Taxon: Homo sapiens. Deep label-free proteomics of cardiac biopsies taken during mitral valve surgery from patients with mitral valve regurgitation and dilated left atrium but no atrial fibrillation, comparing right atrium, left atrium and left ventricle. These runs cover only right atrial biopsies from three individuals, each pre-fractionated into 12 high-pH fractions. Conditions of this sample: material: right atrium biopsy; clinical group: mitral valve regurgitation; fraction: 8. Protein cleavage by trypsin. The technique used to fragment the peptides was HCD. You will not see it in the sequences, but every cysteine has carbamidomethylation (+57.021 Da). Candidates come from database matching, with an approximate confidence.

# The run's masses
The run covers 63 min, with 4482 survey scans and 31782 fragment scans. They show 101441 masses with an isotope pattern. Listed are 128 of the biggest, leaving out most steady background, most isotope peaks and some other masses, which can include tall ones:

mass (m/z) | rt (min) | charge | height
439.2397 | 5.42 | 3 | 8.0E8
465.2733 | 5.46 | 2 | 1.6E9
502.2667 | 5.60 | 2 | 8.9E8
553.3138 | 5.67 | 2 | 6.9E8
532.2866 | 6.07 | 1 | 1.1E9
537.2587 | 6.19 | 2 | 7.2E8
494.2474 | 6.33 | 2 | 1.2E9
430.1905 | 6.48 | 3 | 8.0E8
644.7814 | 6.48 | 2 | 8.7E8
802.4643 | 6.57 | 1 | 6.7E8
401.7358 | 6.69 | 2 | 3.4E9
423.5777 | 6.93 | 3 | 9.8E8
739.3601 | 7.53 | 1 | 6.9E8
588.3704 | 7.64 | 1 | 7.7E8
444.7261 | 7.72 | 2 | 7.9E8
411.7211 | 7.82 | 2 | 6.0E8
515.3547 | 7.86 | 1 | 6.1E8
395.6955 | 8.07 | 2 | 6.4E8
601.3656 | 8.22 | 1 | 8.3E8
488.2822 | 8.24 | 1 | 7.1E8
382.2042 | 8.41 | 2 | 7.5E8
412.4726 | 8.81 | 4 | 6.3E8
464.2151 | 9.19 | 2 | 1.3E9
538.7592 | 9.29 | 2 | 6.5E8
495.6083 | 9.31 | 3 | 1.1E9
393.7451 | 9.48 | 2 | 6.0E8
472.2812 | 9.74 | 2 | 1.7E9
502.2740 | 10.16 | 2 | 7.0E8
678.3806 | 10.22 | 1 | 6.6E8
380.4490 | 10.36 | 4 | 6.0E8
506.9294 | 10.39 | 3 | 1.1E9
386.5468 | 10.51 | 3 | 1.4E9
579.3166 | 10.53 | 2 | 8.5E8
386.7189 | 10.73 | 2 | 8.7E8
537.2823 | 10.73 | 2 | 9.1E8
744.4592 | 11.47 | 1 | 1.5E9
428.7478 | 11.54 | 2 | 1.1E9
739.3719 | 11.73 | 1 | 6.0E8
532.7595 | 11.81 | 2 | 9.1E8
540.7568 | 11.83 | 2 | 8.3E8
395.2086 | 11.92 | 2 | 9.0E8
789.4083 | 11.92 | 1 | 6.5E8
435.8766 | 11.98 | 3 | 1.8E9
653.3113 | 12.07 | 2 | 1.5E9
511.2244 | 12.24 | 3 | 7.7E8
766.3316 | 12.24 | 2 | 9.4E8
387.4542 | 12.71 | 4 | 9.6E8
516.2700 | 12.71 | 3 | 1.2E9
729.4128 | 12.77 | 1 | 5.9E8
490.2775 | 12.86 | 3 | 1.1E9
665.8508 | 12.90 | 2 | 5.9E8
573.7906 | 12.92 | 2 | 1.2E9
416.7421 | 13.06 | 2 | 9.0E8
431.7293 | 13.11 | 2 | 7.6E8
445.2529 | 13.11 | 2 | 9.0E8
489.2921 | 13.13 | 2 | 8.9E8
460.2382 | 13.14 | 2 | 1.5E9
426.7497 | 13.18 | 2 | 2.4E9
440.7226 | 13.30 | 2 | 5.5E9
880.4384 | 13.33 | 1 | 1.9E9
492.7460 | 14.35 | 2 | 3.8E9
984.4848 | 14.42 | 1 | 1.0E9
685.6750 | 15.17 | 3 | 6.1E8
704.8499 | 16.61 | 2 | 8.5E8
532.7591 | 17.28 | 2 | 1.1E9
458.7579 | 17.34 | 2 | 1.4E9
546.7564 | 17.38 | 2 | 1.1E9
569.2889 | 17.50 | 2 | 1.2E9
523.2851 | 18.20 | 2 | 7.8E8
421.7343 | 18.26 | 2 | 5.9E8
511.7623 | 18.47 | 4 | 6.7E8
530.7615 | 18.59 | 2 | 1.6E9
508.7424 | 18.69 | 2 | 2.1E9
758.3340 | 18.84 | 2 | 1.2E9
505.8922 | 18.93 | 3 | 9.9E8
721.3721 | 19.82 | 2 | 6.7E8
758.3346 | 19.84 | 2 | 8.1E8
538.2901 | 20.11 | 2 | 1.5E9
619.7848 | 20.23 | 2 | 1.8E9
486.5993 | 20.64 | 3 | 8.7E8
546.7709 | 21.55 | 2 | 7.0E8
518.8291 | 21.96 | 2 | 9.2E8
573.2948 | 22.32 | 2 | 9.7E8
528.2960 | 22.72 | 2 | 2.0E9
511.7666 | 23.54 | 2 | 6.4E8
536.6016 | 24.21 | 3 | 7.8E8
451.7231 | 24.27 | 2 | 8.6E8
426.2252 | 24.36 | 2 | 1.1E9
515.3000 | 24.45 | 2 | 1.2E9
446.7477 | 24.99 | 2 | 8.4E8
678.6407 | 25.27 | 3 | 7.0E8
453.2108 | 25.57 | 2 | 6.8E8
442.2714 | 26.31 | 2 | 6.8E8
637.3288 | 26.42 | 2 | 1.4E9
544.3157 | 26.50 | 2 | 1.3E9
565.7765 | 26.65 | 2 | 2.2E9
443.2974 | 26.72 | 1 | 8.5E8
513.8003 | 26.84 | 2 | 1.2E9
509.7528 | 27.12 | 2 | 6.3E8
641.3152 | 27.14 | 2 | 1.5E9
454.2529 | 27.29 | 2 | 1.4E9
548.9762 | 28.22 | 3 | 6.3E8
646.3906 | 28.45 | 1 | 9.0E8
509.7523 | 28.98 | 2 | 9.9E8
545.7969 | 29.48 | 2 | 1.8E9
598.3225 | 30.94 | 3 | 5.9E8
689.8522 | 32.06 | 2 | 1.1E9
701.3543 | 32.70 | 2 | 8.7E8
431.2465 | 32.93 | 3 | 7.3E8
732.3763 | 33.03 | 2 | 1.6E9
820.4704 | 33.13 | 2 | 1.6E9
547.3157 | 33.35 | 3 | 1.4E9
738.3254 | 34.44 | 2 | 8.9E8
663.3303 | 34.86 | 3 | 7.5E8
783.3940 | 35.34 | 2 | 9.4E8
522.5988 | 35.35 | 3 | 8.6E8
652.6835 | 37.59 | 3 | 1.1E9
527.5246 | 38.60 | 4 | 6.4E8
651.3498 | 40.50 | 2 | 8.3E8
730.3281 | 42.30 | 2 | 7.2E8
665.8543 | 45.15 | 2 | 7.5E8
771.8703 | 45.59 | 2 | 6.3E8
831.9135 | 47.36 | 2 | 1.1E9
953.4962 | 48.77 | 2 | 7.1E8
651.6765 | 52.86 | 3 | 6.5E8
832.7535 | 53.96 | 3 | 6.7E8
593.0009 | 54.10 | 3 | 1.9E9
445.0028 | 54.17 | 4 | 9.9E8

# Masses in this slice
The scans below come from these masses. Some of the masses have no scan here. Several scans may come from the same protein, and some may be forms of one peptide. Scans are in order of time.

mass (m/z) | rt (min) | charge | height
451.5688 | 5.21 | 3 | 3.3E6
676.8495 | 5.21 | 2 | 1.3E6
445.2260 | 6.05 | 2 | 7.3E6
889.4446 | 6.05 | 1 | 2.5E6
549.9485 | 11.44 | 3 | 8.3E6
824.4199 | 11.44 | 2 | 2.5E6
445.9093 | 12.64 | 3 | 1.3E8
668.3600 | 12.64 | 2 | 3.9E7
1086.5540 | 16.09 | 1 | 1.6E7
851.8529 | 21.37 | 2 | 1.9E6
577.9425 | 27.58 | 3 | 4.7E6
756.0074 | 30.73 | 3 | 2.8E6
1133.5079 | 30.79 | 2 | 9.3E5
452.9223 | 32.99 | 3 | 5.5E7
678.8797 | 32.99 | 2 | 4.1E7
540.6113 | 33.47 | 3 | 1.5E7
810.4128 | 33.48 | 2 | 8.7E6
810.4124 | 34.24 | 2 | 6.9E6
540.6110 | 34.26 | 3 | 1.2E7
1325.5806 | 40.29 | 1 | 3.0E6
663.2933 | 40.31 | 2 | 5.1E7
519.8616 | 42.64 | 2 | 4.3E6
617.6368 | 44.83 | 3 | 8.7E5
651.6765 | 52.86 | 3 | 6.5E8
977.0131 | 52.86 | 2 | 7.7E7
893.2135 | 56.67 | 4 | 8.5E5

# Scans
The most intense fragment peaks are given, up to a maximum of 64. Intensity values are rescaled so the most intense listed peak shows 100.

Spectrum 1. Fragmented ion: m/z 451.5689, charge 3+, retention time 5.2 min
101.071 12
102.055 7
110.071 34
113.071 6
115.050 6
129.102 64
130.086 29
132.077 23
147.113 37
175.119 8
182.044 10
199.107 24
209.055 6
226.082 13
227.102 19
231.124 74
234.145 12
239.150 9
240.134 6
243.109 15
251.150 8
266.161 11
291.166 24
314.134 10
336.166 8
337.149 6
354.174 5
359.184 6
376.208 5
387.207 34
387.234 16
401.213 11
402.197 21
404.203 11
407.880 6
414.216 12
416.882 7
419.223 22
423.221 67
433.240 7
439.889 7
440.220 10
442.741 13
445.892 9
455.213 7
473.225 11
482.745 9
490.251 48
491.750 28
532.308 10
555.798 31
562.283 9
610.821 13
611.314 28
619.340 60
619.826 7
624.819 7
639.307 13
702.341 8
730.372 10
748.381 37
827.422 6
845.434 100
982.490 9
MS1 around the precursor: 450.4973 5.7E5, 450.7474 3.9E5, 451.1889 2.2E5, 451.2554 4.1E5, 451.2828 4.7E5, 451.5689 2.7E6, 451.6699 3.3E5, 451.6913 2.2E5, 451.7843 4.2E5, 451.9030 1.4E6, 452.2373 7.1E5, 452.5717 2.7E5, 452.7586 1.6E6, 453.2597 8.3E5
Best match: NQKHPESIQGSK, 0.99
From: WASH complex subunit 2A (WASHC2A, Q641Q2) (or a close relative)
Matched peaks: 101.071 Q immonium, 102.055 E immonium, 110.071 H immonium, 129.102 y1-H2O, 130.086 y1-NH3, 147.113 y1, 199.107 internal PE-CO, 226.082 b2-NH3, 227.102 internal PE, 234.145 y2, 243.109 b2, 266.161 internal KH, 291.166 y3, 314.134 internal PES, 354.174 b3-NH3, 401.213 y4-H2O, 402.197 y4-NH3, 414.216 y8-H2O^2, 419.223 y4, 423.221 y8^2, 445.892 prec-NH3^3, 482.745 y9-H2O^2, 490.251 b4-H2O, 491.750 y9^2, 532.308 y5, 555.798 y10^2, 610.821 y11-H2O^2, 611.314 y11-NH3^2, 619.340 y6, 619.826 y11^2, 730.372 y7-H2O, 748.381 y7, 827.422 y8-H2O, 845.434 y8, 982.490 y9

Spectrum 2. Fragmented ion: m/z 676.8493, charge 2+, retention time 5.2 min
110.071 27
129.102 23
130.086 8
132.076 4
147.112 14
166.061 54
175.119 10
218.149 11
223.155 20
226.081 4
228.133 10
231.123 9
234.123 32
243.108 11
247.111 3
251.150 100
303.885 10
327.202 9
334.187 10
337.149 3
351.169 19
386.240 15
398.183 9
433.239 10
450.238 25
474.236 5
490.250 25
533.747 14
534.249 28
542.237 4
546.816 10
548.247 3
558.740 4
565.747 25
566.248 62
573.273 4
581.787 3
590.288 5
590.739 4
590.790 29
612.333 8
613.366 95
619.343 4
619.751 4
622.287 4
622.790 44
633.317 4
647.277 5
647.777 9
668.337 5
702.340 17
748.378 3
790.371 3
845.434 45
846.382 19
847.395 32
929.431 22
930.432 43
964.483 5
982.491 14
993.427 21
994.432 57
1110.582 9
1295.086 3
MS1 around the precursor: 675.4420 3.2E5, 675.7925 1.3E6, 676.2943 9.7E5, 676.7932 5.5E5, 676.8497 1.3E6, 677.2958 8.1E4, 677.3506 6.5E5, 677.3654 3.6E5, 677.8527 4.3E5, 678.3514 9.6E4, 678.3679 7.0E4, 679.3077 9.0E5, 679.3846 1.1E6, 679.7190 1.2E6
The same neutral mass as scan 1, in a different charge state and at about the same time. The peaks in common include that scan's b2, y1, y6, y7, y8 and y9.
Best match: NQKHPESIQGSK, 0.99
From: WASH complex subunit 2A (WASHC2A, Q641Q2) (or a close relative)
Matched peaks: 110.071 H immonium, 129.102 y1-H2O, 130.086 y1-NH3, 147.112 y1, 226.081 b2-NH3, 243.108 b2, 490.250 b4-H2O, 619.343 y6, 668.337 prec-NH3^2, 748.378 y7, 845.434 y8, 964.483 y9-H2O, 982.491 y9, 1110.582 y10

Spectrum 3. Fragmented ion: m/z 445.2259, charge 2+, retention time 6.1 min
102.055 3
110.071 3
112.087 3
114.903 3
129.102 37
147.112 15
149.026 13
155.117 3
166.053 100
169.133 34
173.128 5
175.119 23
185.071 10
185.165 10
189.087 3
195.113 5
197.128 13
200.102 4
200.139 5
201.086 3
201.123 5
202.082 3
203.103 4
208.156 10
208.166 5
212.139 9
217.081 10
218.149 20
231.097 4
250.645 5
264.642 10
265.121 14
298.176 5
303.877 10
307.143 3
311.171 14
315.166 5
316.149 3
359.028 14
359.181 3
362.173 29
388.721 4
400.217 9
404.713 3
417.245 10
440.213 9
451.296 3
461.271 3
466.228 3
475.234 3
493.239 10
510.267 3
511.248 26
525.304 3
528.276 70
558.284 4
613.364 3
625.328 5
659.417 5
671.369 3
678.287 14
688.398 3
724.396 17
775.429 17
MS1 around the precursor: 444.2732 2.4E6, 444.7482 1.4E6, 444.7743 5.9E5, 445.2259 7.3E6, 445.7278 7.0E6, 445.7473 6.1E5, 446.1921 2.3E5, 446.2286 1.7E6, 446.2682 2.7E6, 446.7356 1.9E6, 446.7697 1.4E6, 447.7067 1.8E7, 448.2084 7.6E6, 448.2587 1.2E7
Best match: KAQ(+0.98)AQPVM(+15.99), 0.95
From: ATP synthase peripheral stalk subunit b, mitochondrial (ATP5PB, P24539)
Matched peaks: 102.055 y1-CH4SO, 166.053 y1, 169.133 internal PV-CO, 197.128 internal PV, 200.102 internal AQ, 200.139 b2, 201.086 internal AQ(+0.98), 201.123 y2-CH4SO, 264.642 b5^2, 265.121 y2, 298.176 y3-CH4SO, 311.171 b3-H2O, 362.173 y3, 400.217 b4, 510.267 b5-H2O, 511.248 b5-NH3, 528.276 b5, 625.328 b6, 724.396 b7

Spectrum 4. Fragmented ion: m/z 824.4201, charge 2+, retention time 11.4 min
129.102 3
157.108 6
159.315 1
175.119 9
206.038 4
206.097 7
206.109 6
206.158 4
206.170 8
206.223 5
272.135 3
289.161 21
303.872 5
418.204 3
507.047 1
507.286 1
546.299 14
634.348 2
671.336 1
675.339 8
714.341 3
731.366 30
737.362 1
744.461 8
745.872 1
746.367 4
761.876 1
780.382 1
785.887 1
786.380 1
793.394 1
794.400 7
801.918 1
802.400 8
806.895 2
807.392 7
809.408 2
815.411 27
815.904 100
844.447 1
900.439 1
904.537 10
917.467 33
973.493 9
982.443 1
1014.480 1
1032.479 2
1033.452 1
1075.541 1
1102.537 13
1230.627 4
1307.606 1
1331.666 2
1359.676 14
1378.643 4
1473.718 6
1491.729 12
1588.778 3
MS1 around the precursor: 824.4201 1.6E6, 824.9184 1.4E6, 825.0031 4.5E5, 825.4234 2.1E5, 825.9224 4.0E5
Best match: RLASTSDIEEKENR, 0.99
From: Protein phosphatase 1 regulatory subunit 12A (PPP1R12A, O14974)
Matched peaks: 157.108 y1-H2O, 175.119 y1, 272.135 y2-NH3, 289.161 y2, 418.204 y3, 546.299 y4, 671.336 b12-H2O^2, 675.339 y5, 714.341 b7-NH3, 731.366 b7, 737.362 b13^2, 746.367 y13^2, 786.380 y6-H2O, 815.411 prec-H2O^2, 815.904 prec-NH3^2, 844.447 b8, 900.439 y7-NH3, 917.467 y7, 973.493 b9, 1014.480 y8-H2O, 1102.537 b10, 1230.627 b11, 1307.606 y11, 1359.676 b12, 1378.643 y12, 1473.718 b13, 1491.729 y13

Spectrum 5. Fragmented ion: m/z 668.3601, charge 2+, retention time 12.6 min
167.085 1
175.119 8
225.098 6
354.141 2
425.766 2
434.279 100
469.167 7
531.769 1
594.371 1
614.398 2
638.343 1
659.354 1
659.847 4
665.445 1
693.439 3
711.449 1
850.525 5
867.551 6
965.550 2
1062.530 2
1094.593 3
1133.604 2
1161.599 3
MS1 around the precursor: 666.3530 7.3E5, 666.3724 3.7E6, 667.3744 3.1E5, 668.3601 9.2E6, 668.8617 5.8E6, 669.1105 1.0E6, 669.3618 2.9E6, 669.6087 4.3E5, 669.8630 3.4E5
Best match: SHEDPRVVAAVR, 0.99
From: Protein NipSnap homolog 3B (NIPSNAP3B, Q9BS92) (or a close relative)
Matched peaks: 175.119 y1, 225.098 b2, 354.141 b3, 425.766 y8-NH3^2, 434.279 y8^2, 469.167 b4, 531.769 b10^2, 594.371 internal PRVVAA, 614.398 y6, 659.354 prec-H2O^2, 659.847 prec-NH3^2, 850.525 y8-NH3, 867.551 y8, 965.550 y9-NH3, 1062.530 b10, 1094.593 y10-NH3, 1133.604 a11, 1161.599 b11

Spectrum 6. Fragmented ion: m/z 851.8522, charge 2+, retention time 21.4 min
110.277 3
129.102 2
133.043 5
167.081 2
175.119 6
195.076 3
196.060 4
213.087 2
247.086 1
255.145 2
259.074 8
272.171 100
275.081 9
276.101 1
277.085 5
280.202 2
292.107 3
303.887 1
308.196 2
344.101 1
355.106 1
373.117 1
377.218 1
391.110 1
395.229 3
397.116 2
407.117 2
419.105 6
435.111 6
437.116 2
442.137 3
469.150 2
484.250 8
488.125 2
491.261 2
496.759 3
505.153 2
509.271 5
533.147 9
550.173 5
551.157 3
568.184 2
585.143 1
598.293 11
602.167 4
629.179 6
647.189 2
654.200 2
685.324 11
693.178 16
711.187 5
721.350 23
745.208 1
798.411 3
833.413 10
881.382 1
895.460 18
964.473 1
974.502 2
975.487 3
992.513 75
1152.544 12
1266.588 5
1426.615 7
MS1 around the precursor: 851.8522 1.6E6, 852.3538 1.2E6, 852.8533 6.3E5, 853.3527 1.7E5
Best match: EM(+15.99)CNCPPLSNPDPR, 0.99
From: Metalloendopeptidase OMA1, mitochondrial (OMA1, Q96E52)
Matched peaks: 133.043 C(cam) immonium, 175.119 y1, 213.087 b2-CH4SO, 247.086 internal CN-CO, 255.145 y2-NH3, 259.074 b2-H2O, 272.171 y2, 275.081 internal CN, 277.085 b2, 308.196 internal PPL, 373.117 b3-CH4SO, 395.229 internal PPLS, 419.105 b3-H2O, 435.111 internal CNC, 437.116 b3, 484.250 y4, 496.759 y9^2, 509.271 internal PPLSN, 533.147 b4-H2O, 551.157 b4, 598.293 y5, 647.189 b5-CH4SO, 685.324 y6, 693.178 b5-H2O, 711.187 b5, 798.411 y7, 895.460 y8, 974.502 y9-H2O, 975.487 y9-NH3, 992.513 y9, 1152.544 y10, 1266.588 y11, 1426.615 y12

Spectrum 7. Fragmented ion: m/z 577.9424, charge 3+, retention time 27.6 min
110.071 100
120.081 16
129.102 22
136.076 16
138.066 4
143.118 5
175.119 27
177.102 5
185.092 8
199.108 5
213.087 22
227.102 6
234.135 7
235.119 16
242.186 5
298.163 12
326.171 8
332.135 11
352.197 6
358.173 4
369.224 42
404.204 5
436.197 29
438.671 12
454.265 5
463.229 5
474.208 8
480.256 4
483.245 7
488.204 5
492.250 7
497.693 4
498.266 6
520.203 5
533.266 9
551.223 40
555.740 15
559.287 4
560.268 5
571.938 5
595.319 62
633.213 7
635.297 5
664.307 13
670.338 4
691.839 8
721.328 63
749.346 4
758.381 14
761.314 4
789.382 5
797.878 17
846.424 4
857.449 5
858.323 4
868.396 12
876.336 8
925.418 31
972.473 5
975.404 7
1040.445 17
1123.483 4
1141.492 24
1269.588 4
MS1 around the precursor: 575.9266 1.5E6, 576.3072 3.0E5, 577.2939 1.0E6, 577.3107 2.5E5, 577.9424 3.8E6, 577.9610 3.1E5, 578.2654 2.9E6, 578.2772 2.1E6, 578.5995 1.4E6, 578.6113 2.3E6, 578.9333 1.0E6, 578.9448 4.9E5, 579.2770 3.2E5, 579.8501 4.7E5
Best match: HPDLKTDGFGIDTCR, 0.99
From: Calpain small subunit 1 (CAPNS1, P04632)
Matched peaks: 110.071 H immonium, 120.081 F immonium, 175.119 y1, 185.092 internal PD-CO, 213.087 internal PD, 235.119 b2, 242.186 internal LK, 326.171 internal PDL, 332.135 b3-H2O, 404.204 b7^2, 436.197 y3, 454.265 internal PDLK, 463.229 b4, 551.223 y4, 571.938 prec-H2O^3, 635.297 y11^2, 664.307 y5, 670.338 internal PDLKTD, 691.839 y12^2, 721.328 y6, 749.346 y13^2, 789.382 b7-H2O, 797.878 y14^2, 868.396 y7, 925.418 y8, 1040.445 y9, 1123.483 y10-H2O, 1141.492 y10, 1269.588 y11

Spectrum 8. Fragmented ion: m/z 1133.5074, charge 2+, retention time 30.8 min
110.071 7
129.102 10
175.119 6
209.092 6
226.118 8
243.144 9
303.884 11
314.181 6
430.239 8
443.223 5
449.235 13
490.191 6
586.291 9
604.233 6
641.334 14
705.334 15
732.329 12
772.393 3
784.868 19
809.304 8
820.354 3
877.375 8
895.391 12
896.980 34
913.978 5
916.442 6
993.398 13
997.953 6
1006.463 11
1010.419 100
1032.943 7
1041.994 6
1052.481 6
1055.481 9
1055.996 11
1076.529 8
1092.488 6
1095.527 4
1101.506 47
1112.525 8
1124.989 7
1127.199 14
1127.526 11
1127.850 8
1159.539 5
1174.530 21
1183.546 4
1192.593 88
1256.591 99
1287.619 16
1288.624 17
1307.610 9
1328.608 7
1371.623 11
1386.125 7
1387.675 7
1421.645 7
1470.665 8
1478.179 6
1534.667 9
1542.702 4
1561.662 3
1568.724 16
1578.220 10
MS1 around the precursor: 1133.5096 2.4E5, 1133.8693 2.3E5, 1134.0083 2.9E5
Best match: SPW(+31.99)SNKYDPPLEDGAM(+15.99)PSAR, 0.85; else anything else, 0.15
From: F-actin-capping protein subunit beta (CAPZB, P47756)
Matched peaks: 175.119 y1, 430.239 y4, 490.191 b4, 604.233 b5, 641.334 y7-CH4SO, 705.334 y7, 732.329 b6, 820.354 y8, 877.375 b7-H2O, 895.391 b7, 993.398 b8-NH3, 1010.419 b8, 1032.943 y18-NH3^2, 1101.506 prec-CH4SO^2, 1124.989 prec-NH3^2, 1159.539 y11, 1192.593 y12-CH4SO, 1256.591 y12, 1307.610 y13-CH4SO, 1371.623 y13, 1534.667 y14, 1561.662 b13

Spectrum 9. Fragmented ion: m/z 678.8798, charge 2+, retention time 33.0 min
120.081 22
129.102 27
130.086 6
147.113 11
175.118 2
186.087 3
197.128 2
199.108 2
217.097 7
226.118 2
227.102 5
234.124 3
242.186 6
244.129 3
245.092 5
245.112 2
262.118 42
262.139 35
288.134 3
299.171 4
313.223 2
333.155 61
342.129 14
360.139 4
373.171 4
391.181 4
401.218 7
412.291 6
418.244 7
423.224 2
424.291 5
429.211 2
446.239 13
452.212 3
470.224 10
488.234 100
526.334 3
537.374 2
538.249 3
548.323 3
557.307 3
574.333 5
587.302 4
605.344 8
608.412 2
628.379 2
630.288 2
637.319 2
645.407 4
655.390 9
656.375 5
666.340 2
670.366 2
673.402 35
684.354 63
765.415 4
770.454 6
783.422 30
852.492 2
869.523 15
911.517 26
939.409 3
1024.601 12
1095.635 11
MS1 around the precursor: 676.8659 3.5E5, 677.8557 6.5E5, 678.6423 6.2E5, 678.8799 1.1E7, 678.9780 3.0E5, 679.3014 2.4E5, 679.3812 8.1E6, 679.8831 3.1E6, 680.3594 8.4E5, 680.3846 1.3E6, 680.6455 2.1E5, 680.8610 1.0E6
Best match: FNALKVPVPEDK, 0.99
From: ATP synthase peripheral stalk subunit d, mitochondrial (ATP5PD, O75947)
Matched peaks: 120.081 F immonium, 129.102 y1-H2O, 130.086 y1-NH3, 147.113 y1, 186.087 internal NA, 197.128 internal VP, 199.108 internal PE-CO, 227.102 internal PE, 234.124 a2, 242.186 internal LK, 244.129 y2-H2O, 245.092 b2-NH3, 245.112 y2-NH3, 262.118 b2, 262.139 y2, 299.171 internal NAL, 313.223 internal ALK, 333.155 b3, 342.129 internal PED, 373.171 y3-H2O, 391.181 y3, 412.291 internal ALKV, 418.244 a4, 423.224 internal PVPE, 424.291 internal KVPV, 429.211 b4-NH3, 446.239 b4, 470.224 y4-H2O, 488.234 y4, 538.249 internal PVPED, 557.307 b5-NH3, 574.333 b5, 587.302 y5, 605.344 y11^2, 645.407 a6, 655.390 b6-H2O, 656.375 b6-NH3, 666.340 y6-H2O, 670.366 prec-NH3^2, 673.402 b6, 684.354 y6, 765.415 y7-H2O, 770.454 b7, 783.422 y7, 852.492 b8-NH3, 869.523 b8, 911.517 y8, 1024.601 y9

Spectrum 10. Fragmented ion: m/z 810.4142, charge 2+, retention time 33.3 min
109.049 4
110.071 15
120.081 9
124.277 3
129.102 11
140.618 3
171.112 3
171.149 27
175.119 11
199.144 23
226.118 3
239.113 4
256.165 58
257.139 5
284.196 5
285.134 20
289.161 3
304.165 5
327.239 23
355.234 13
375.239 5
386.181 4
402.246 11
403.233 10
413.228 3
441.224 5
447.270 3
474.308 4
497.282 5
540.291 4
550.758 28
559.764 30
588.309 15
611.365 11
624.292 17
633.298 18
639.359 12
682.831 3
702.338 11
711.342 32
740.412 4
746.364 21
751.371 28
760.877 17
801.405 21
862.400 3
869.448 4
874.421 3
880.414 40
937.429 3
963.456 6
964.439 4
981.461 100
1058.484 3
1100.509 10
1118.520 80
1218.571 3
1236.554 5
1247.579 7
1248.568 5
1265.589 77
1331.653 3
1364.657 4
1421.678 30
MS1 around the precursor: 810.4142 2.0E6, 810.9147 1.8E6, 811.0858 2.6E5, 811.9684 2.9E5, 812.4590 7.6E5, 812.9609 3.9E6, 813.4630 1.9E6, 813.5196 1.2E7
Best match: VVGVFHTEYGELNR, 0.99
From: Protein NipSnap homolog 3B (NIPSNAP3B, Q9BS92)
Matched peaks: 110.071 H immonium, 120.081 F immonium, 171.149 a2, 175.119 y1, 199.144 b2, 239.113 internal HT, 256.165 b3, 257.139 internal FH-CO, 285.134 internal FH, 289.161 y2, 304.165 internal GVF, 327.239 a4, 355.234 b4, 386.181 internal FHT, 402.246 y3, 403.233 internal VGVF, 441.224 internal GVFH, 550.758 y9-H2O^2, 559.764 y9^2, 588.309 y5, 611.365 a6, 624.292 y10-H2O^2, 633.298 y10^2, 639.359 b6, 682.831 y11^2, 702.338 y12-H2O^2, 711.342 y12^2, 740.412 b7, 751.371 y6, 760.877 y13^2, 801.405 prec-H2O^2, 862.400 y7-H2O, 869.448 b8, 880.414 y7, 963.456 y8-H2O, 964.439 y8-NH3, 981.461 y8, 1100.509 y9-H2O, 1118.520 y9, 1218.571 b11, 1247.579 y10-H2O, 1248.568 y10-NH3, 1265.589 y10, 1331.653 b12, 1364.657 y11, 1421.678 y12

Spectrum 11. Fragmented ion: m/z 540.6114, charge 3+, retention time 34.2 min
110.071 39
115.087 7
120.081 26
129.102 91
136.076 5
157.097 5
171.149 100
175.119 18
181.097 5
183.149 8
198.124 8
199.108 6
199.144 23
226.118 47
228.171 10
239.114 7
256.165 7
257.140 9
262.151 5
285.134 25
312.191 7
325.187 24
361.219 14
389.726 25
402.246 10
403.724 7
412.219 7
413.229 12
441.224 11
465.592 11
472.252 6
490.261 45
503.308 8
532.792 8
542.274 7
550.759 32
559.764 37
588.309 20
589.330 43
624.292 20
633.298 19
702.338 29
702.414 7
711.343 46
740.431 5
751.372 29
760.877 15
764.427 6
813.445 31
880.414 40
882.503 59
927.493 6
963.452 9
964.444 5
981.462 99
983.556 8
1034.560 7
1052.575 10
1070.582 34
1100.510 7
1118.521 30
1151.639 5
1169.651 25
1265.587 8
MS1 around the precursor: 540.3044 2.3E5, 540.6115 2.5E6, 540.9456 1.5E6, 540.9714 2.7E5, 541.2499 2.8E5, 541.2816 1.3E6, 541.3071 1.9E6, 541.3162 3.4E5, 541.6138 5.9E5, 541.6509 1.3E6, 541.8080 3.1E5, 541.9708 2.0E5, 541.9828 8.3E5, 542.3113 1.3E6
Same neutral mass as scan 10, at another charge. Shared peaks include scan 10's y7, y8, y9, y9^2, y10, y10^2, y12^2 and y13^2.
Best match: VVGVFHTEYGELNR, 0.99
From: Protein NipSnap homolog 3B (NIPSNAP3B, Q9BS92)
Matched peaks: 110.071 H immonium, 120.081 F immonium, 129.102 internal VG-CO, 136.076 Y immonium, 157.097 internal VG, 171.149 a2, 175.119 y1, 199.144 b2, 228.171 a3, 239.114 internal HT, 256.165 b3, 257.140 y4-H2O^2, 285.134 internal FH, 402.246 y3, 441.224 internal GVFH, 550.759 y9-H2O^2, 559.764 y9^2, 588.309 y5, 624.292 y10-H2O^2, 633.298 y10^2, 702.338 y12-H2O^2, 711.343 y12^2, 751.372 y6, 760.877 y13^2, 880.414 y7, 963.452 y8-H2O, 964.444 y8-NH3, 981.462 y8, 1100.510 y9-H2O, 1118.521 y9, 1265.587 y10

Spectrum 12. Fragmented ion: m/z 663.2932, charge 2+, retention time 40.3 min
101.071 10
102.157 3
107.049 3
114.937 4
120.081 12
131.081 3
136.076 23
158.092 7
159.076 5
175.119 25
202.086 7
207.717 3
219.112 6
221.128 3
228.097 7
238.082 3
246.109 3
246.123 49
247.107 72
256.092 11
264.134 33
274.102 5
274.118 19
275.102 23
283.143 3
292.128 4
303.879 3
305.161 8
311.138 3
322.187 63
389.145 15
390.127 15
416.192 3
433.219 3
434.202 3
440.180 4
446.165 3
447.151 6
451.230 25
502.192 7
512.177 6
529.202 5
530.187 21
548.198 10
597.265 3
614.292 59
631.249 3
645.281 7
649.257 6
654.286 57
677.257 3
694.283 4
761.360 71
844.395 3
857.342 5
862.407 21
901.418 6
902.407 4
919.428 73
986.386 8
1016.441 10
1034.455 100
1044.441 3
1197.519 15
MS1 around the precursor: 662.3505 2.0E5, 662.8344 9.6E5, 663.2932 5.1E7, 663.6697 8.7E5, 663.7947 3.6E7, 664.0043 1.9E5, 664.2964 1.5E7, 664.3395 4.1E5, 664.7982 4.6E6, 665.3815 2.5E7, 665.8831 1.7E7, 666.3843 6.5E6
Best match: QYDGTFYEFR, 0.99
From: Protein NipSnap homolog 3B (NIPSNAP3B, Q9BS92)
Matched peaks: 101.071 a1, 120.081 F immonium, 131.081 internal GT-CO, 136.076 Y immonium, 158.092 y1-NH3, 159.076 internal GT, 175.119 y1, 256.092 internal DGT-H2O, 264.134 a2, 274.102 internal DGT, 274.118 b2-H2O, 275.102 b2-NH3, 283.143 internal FY-CO, 292.128 b2, 305.161 y2-NH3, 311.138 internal FY, 322.187 y2, 389.145 b3-H2O, 390.127 b3-NH3, 433.219 y3-H2O, 434.202 y3-NH3, 440.180 internal FYE, 446.165 b4-H2O, 447.151 b4-NH3, 451.230 y3, 548.198 b5-NH3, 597.265 y4-NH3, 614.292 y4, 654.286 prec-H2O^2, 694.283 b6-H2O, 761.360 y5, 844.395 y6-H2O, 857.342 b7-H2O, 862.407 y6, 901.418 y7-H2O, 902.407 y7-NH3, 919.428 y7, 986.386 b8-H2O, 1016.441 y8-H2O, 1034.455 y8, 1197.519 y9

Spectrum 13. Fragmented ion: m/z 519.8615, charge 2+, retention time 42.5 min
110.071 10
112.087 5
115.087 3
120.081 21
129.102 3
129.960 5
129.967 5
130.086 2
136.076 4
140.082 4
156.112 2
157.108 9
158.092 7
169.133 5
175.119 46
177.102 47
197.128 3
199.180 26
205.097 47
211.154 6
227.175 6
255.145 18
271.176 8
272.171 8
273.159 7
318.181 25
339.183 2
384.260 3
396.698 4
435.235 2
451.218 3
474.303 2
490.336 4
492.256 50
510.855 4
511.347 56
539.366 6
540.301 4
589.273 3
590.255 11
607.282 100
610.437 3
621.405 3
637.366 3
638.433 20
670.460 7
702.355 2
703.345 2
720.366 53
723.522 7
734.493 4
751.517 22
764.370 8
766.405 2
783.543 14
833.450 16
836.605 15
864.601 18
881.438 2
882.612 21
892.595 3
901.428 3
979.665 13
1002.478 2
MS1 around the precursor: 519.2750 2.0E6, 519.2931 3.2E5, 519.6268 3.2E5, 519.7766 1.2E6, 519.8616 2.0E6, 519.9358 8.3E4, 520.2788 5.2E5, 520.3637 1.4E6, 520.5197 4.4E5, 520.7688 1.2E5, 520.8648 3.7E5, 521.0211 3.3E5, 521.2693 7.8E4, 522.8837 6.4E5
Best match: RVLGLVLLR, 0.99
From: Small nuclear ribonucleoprotein-associated proteins B and B' (SNRPB, P14678) (or a close relative)
Matched peaks: 112.087 R-NH3 immonium, 157.108 y1-H2O, 158.092 y1-NH3, 175.119 y1, 271.176 y2-NH3, 384.260 y3-NH3, 510.855 prec-H2O^2, 511.347 prec-NH3^2, 539.366 b5, 610.437 a6, 621.405 b6-NH3, 638.433 b6, 670.460 y6, 723.522 a7, 734.493 b7-NH3, 751.517 b7, 783.543 y7, 836.605 a8, 864.601 b8, 882.612 y8
Further peaks fit a co-eluting peptide: GFLIDGYPR (2+, m/z 519.27): 205.097 b2, 272.171 y2, 318.181 b3, 435.235 y3, 492.256 y4, 607.282 y5, 720.366 y6, 833.450 y7

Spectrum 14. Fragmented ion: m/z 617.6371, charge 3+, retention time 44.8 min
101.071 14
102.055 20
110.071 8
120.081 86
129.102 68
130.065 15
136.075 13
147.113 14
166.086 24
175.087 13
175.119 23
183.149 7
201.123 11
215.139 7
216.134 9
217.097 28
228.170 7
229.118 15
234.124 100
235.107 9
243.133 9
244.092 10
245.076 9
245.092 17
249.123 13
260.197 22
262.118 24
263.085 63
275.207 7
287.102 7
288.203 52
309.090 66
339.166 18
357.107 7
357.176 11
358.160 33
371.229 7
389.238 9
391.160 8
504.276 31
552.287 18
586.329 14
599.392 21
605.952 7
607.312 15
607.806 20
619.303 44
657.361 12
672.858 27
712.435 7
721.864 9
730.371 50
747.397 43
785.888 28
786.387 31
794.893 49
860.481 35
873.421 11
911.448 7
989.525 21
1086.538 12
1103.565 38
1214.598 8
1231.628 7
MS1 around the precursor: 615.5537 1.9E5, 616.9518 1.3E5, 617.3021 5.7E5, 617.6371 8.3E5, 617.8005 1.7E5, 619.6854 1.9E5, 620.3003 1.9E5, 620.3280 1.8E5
Best match: NFEDLQNEIKDSEIR picked at isotope +1, 0.99
From: Probable oxidoreductase PXDNL (PXDNL, A1KZ92)
Matched peaks: 101.071 Q immonium, 102.055 E immonium, 120.081 F immonium, 175.119 y1, 201.123 internal DL-CO, 215.139 internal EI-CO, 229.118 internal DL, 234.124 a2, 243.133 internal EI, 244.092 internal NE, 245.076 internal ED, 245.092 b2-NH3, 262.118 b2, 288.203 y2, 357.176 internal DLQ, 358.160 internal EDL, 371.229 internal EIK, 391.160 b3, 504.276 y4, 552.287 y9^2, 607.312 y10-H2O^2, 607.806 y10-NH3^2, 619.303 y5, 672.858 y11^2, 721.864 y12-NH3^2, 730.371 y12^2, 747.397 y6, 785.888 y13-H2O^2, 786.387 y13-H2O^2 M+1, 794.893 y13^2, 860.481 y7, 989.525 y8, 1086.538 y9-NH3, 1103.565 y9, 1214.598 y10-NH3, 1231.628 y10

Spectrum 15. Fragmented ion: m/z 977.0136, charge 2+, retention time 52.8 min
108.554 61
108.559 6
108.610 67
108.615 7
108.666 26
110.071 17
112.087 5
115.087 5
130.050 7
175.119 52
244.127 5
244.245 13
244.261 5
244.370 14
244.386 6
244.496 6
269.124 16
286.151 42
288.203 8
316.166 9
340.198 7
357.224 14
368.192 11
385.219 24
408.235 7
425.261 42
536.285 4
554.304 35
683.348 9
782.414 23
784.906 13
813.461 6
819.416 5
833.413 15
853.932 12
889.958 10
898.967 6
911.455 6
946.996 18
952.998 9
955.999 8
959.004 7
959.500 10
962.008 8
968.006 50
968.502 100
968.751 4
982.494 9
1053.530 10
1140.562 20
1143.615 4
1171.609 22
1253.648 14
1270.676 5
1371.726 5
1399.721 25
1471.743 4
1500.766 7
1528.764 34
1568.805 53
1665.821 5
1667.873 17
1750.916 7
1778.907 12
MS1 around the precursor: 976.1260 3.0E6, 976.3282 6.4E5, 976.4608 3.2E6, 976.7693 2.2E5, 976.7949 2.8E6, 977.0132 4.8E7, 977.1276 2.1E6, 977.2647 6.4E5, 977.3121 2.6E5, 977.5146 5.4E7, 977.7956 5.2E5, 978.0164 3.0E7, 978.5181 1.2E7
Best match: (+42.01)-SRVPAFLSAAEVEEHLR, 0.99
From: Ketimine reductase mu-crystallin (CRYM, Q14894)
Matched peaks: 110.071 H immonium, 112.087 R-NH3 immonium, 130.050 b1, 175.119 y1, 269.124 b2-NH3, 286.151 b2, 288.203 y2, 316.166 internal PAF, 357.224 a3, 368.192 b3-NH3, 385.219 b3, 408.235 y3-NH3, 425.261 y3, 536.285 b5-NH3, 554.304 y4, 683.348 y5, 782.414 y6, 784.906 y14^2, 813.461 b7, 833.413 b15^2, 889.958 b16^2, 911.455 y7, 968.006 prec-H2O^2, 968.502 prec-NH3^2, 982.494 y8, 1053.530 y9, 1140.562 y10, 1143.615 a11, 1171.609 b11, 1253.648 y11, 1270.676 b12, 1371.726 a13, 1399.721 b13, 1471.743 y13, 1500.766 a14, 1528.764 b14, 1568.805 y14, 1665.821 b15, 1667.873 y15, 1750.916 a16, 1778.907 b16

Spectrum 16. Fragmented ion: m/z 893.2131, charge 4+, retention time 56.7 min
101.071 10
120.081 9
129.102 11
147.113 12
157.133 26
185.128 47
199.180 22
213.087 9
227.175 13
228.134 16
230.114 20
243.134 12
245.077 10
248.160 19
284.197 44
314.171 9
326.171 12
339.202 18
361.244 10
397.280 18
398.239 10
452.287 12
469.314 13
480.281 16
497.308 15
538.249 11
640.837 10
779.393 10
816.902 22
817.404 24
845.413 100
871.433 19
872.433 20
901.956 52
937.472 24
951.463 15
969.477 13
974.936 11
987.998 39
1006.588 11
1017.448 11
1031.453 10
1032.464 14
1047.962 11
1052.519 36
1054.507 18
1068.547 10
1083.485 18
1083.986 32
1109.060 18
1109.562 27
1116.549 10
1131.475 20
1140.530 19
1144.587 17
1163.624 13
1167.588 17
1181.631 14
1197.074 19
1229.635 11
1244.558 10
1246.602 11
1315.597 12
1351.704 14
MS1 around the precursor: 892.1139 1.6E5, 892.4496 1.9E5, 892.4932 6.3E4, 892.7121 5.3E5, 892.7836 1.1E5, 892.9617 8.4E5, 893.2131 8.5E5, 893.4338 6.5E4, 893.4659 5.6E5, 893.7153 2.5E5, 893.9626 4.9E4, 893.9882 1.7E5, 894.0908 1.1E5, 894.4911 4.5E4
Best match: EDTPIQLQELLALETALGGQCVDRQEVAEITK picked at isotope +2, 0.90
From: Telethonin (TCAP, O15273)
Matched peaks: 101.071 Q immonium, 129.102 y1-H2O, 147.113 y1, 228.134 internal LGG, 245.077 b2, 248.160 y2, 314.171 internal ALE, 339.202 internal PIQ, 361.244 y3, 452.287 internal PIQL, 538.249 b5-H2O, 779.393 b7-H2O, 816.902 y14^2, 817.404 y14^2 M+1, 845.413 y15^2, 901.956 y16^2, 937.472 y17^2, 987.998 y18^2, 1052.519 y19^2, 1054.507 b9, 1109.060 y20^2, 1109.562 y20^2 M+1, 1144.587 y21^2, 1167.588 b10, 1351.704 b12

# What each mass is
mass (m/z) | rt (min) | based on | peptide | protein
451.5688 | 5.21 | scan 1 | NQKHPESIQGSK | WASHC2A (or a close relative)
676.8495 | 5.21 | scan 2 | NQKHPESIQGSK | WASHC2A (or a close relative)
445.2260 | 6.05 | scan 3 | KAQ(+0.98)AQPVM(+15.99) | ATP5PB
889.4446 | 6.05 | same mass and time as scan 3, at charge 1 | KAQ(+0.98)AQPVM(+15.99) | ATP5PB
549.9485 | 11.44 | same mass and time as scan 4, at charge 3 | RLASTSDIEEKENR | PPP1R12A
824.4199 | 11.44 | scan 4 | RLASTSDIEEKENR | PPP1R12A
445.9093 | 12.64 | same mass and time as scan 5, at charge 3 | SHEDPRVVAAVR | NIPSNAP3B (or a close relative)
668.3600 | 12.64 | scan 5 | SHEDPRVVAAVR | NIPSNAP3B (or a close relative)
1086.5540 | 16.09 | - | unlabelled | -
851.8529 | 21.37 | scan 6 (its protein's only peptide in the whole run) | EM(+15.99)CNCPPLSNPDPR | OMA1 (rests on one peptide)
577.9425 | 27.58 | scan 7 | HPDLKTDGFGIDTCR | CAPNS1
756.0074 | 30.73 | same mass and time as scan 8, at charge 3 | SPW(+31.99)SNKYDPPLEDGAM(+15.99)PSAR | CAPZB
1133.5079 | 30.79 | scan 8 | SPW(+31.99)SNKYDPPLEDGAM(+15.99)PSAR | CAPZB
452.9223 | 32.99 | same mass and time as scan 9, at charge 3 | FNALKVPVPEDK | ATP5PD
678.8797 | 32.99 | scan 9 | FNALKVPVPEDK | ATP5PD
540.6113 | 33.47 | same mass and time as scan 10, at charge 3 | VVGVFHTEYGELNR | NIPSNAP3B
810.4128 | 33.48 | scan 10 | VVGVFHTEYGELNR | NIPSNAP3B
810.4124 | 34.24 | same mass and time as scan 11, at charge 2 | VVGVFHTEYGELNR | NIPSNAP3B
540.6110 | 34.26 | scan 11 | VVGVFHTEYGELNR | NIPSNAP3B
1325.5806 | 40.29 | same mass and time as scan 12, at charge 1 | QYDGTFYEFR | NIPSNAP3B
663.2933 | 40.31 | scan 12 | QYDGTFYEFR | NIPSNAP3B
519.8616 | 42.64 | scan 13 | RVLGLVLLR | SNRPB (or a close relative)
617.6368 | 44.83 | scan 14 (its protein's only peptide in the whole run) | NFEDLQNEIKDSEIR picked at isotope +1 | PXDNL (rests on one peptide)
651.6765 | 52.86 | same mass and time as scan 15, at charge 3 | (+42.01)-SRVPAFLSAAEVEEHLR | CRYM
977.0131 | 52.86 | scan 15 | (+42.01)-SRVPAFLSAAEVEEHLR | CRYM
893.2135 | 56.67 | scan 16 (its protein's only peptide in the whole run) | EDTPIQLQELLALETALGGQCVDRQEVAEITK picked at isotope +2 | TCAP (rests on one peptide)

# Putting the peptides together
- Scans 5, 10, 11 and 12: 3 peptides of Protein NipSnap homolog 3B (NIPSNAP3B, Q9BS92). These scans cover residues 31-40, 180-193 and 213-224 of its 247 residues. 1 of the peptides could also come from a close relative.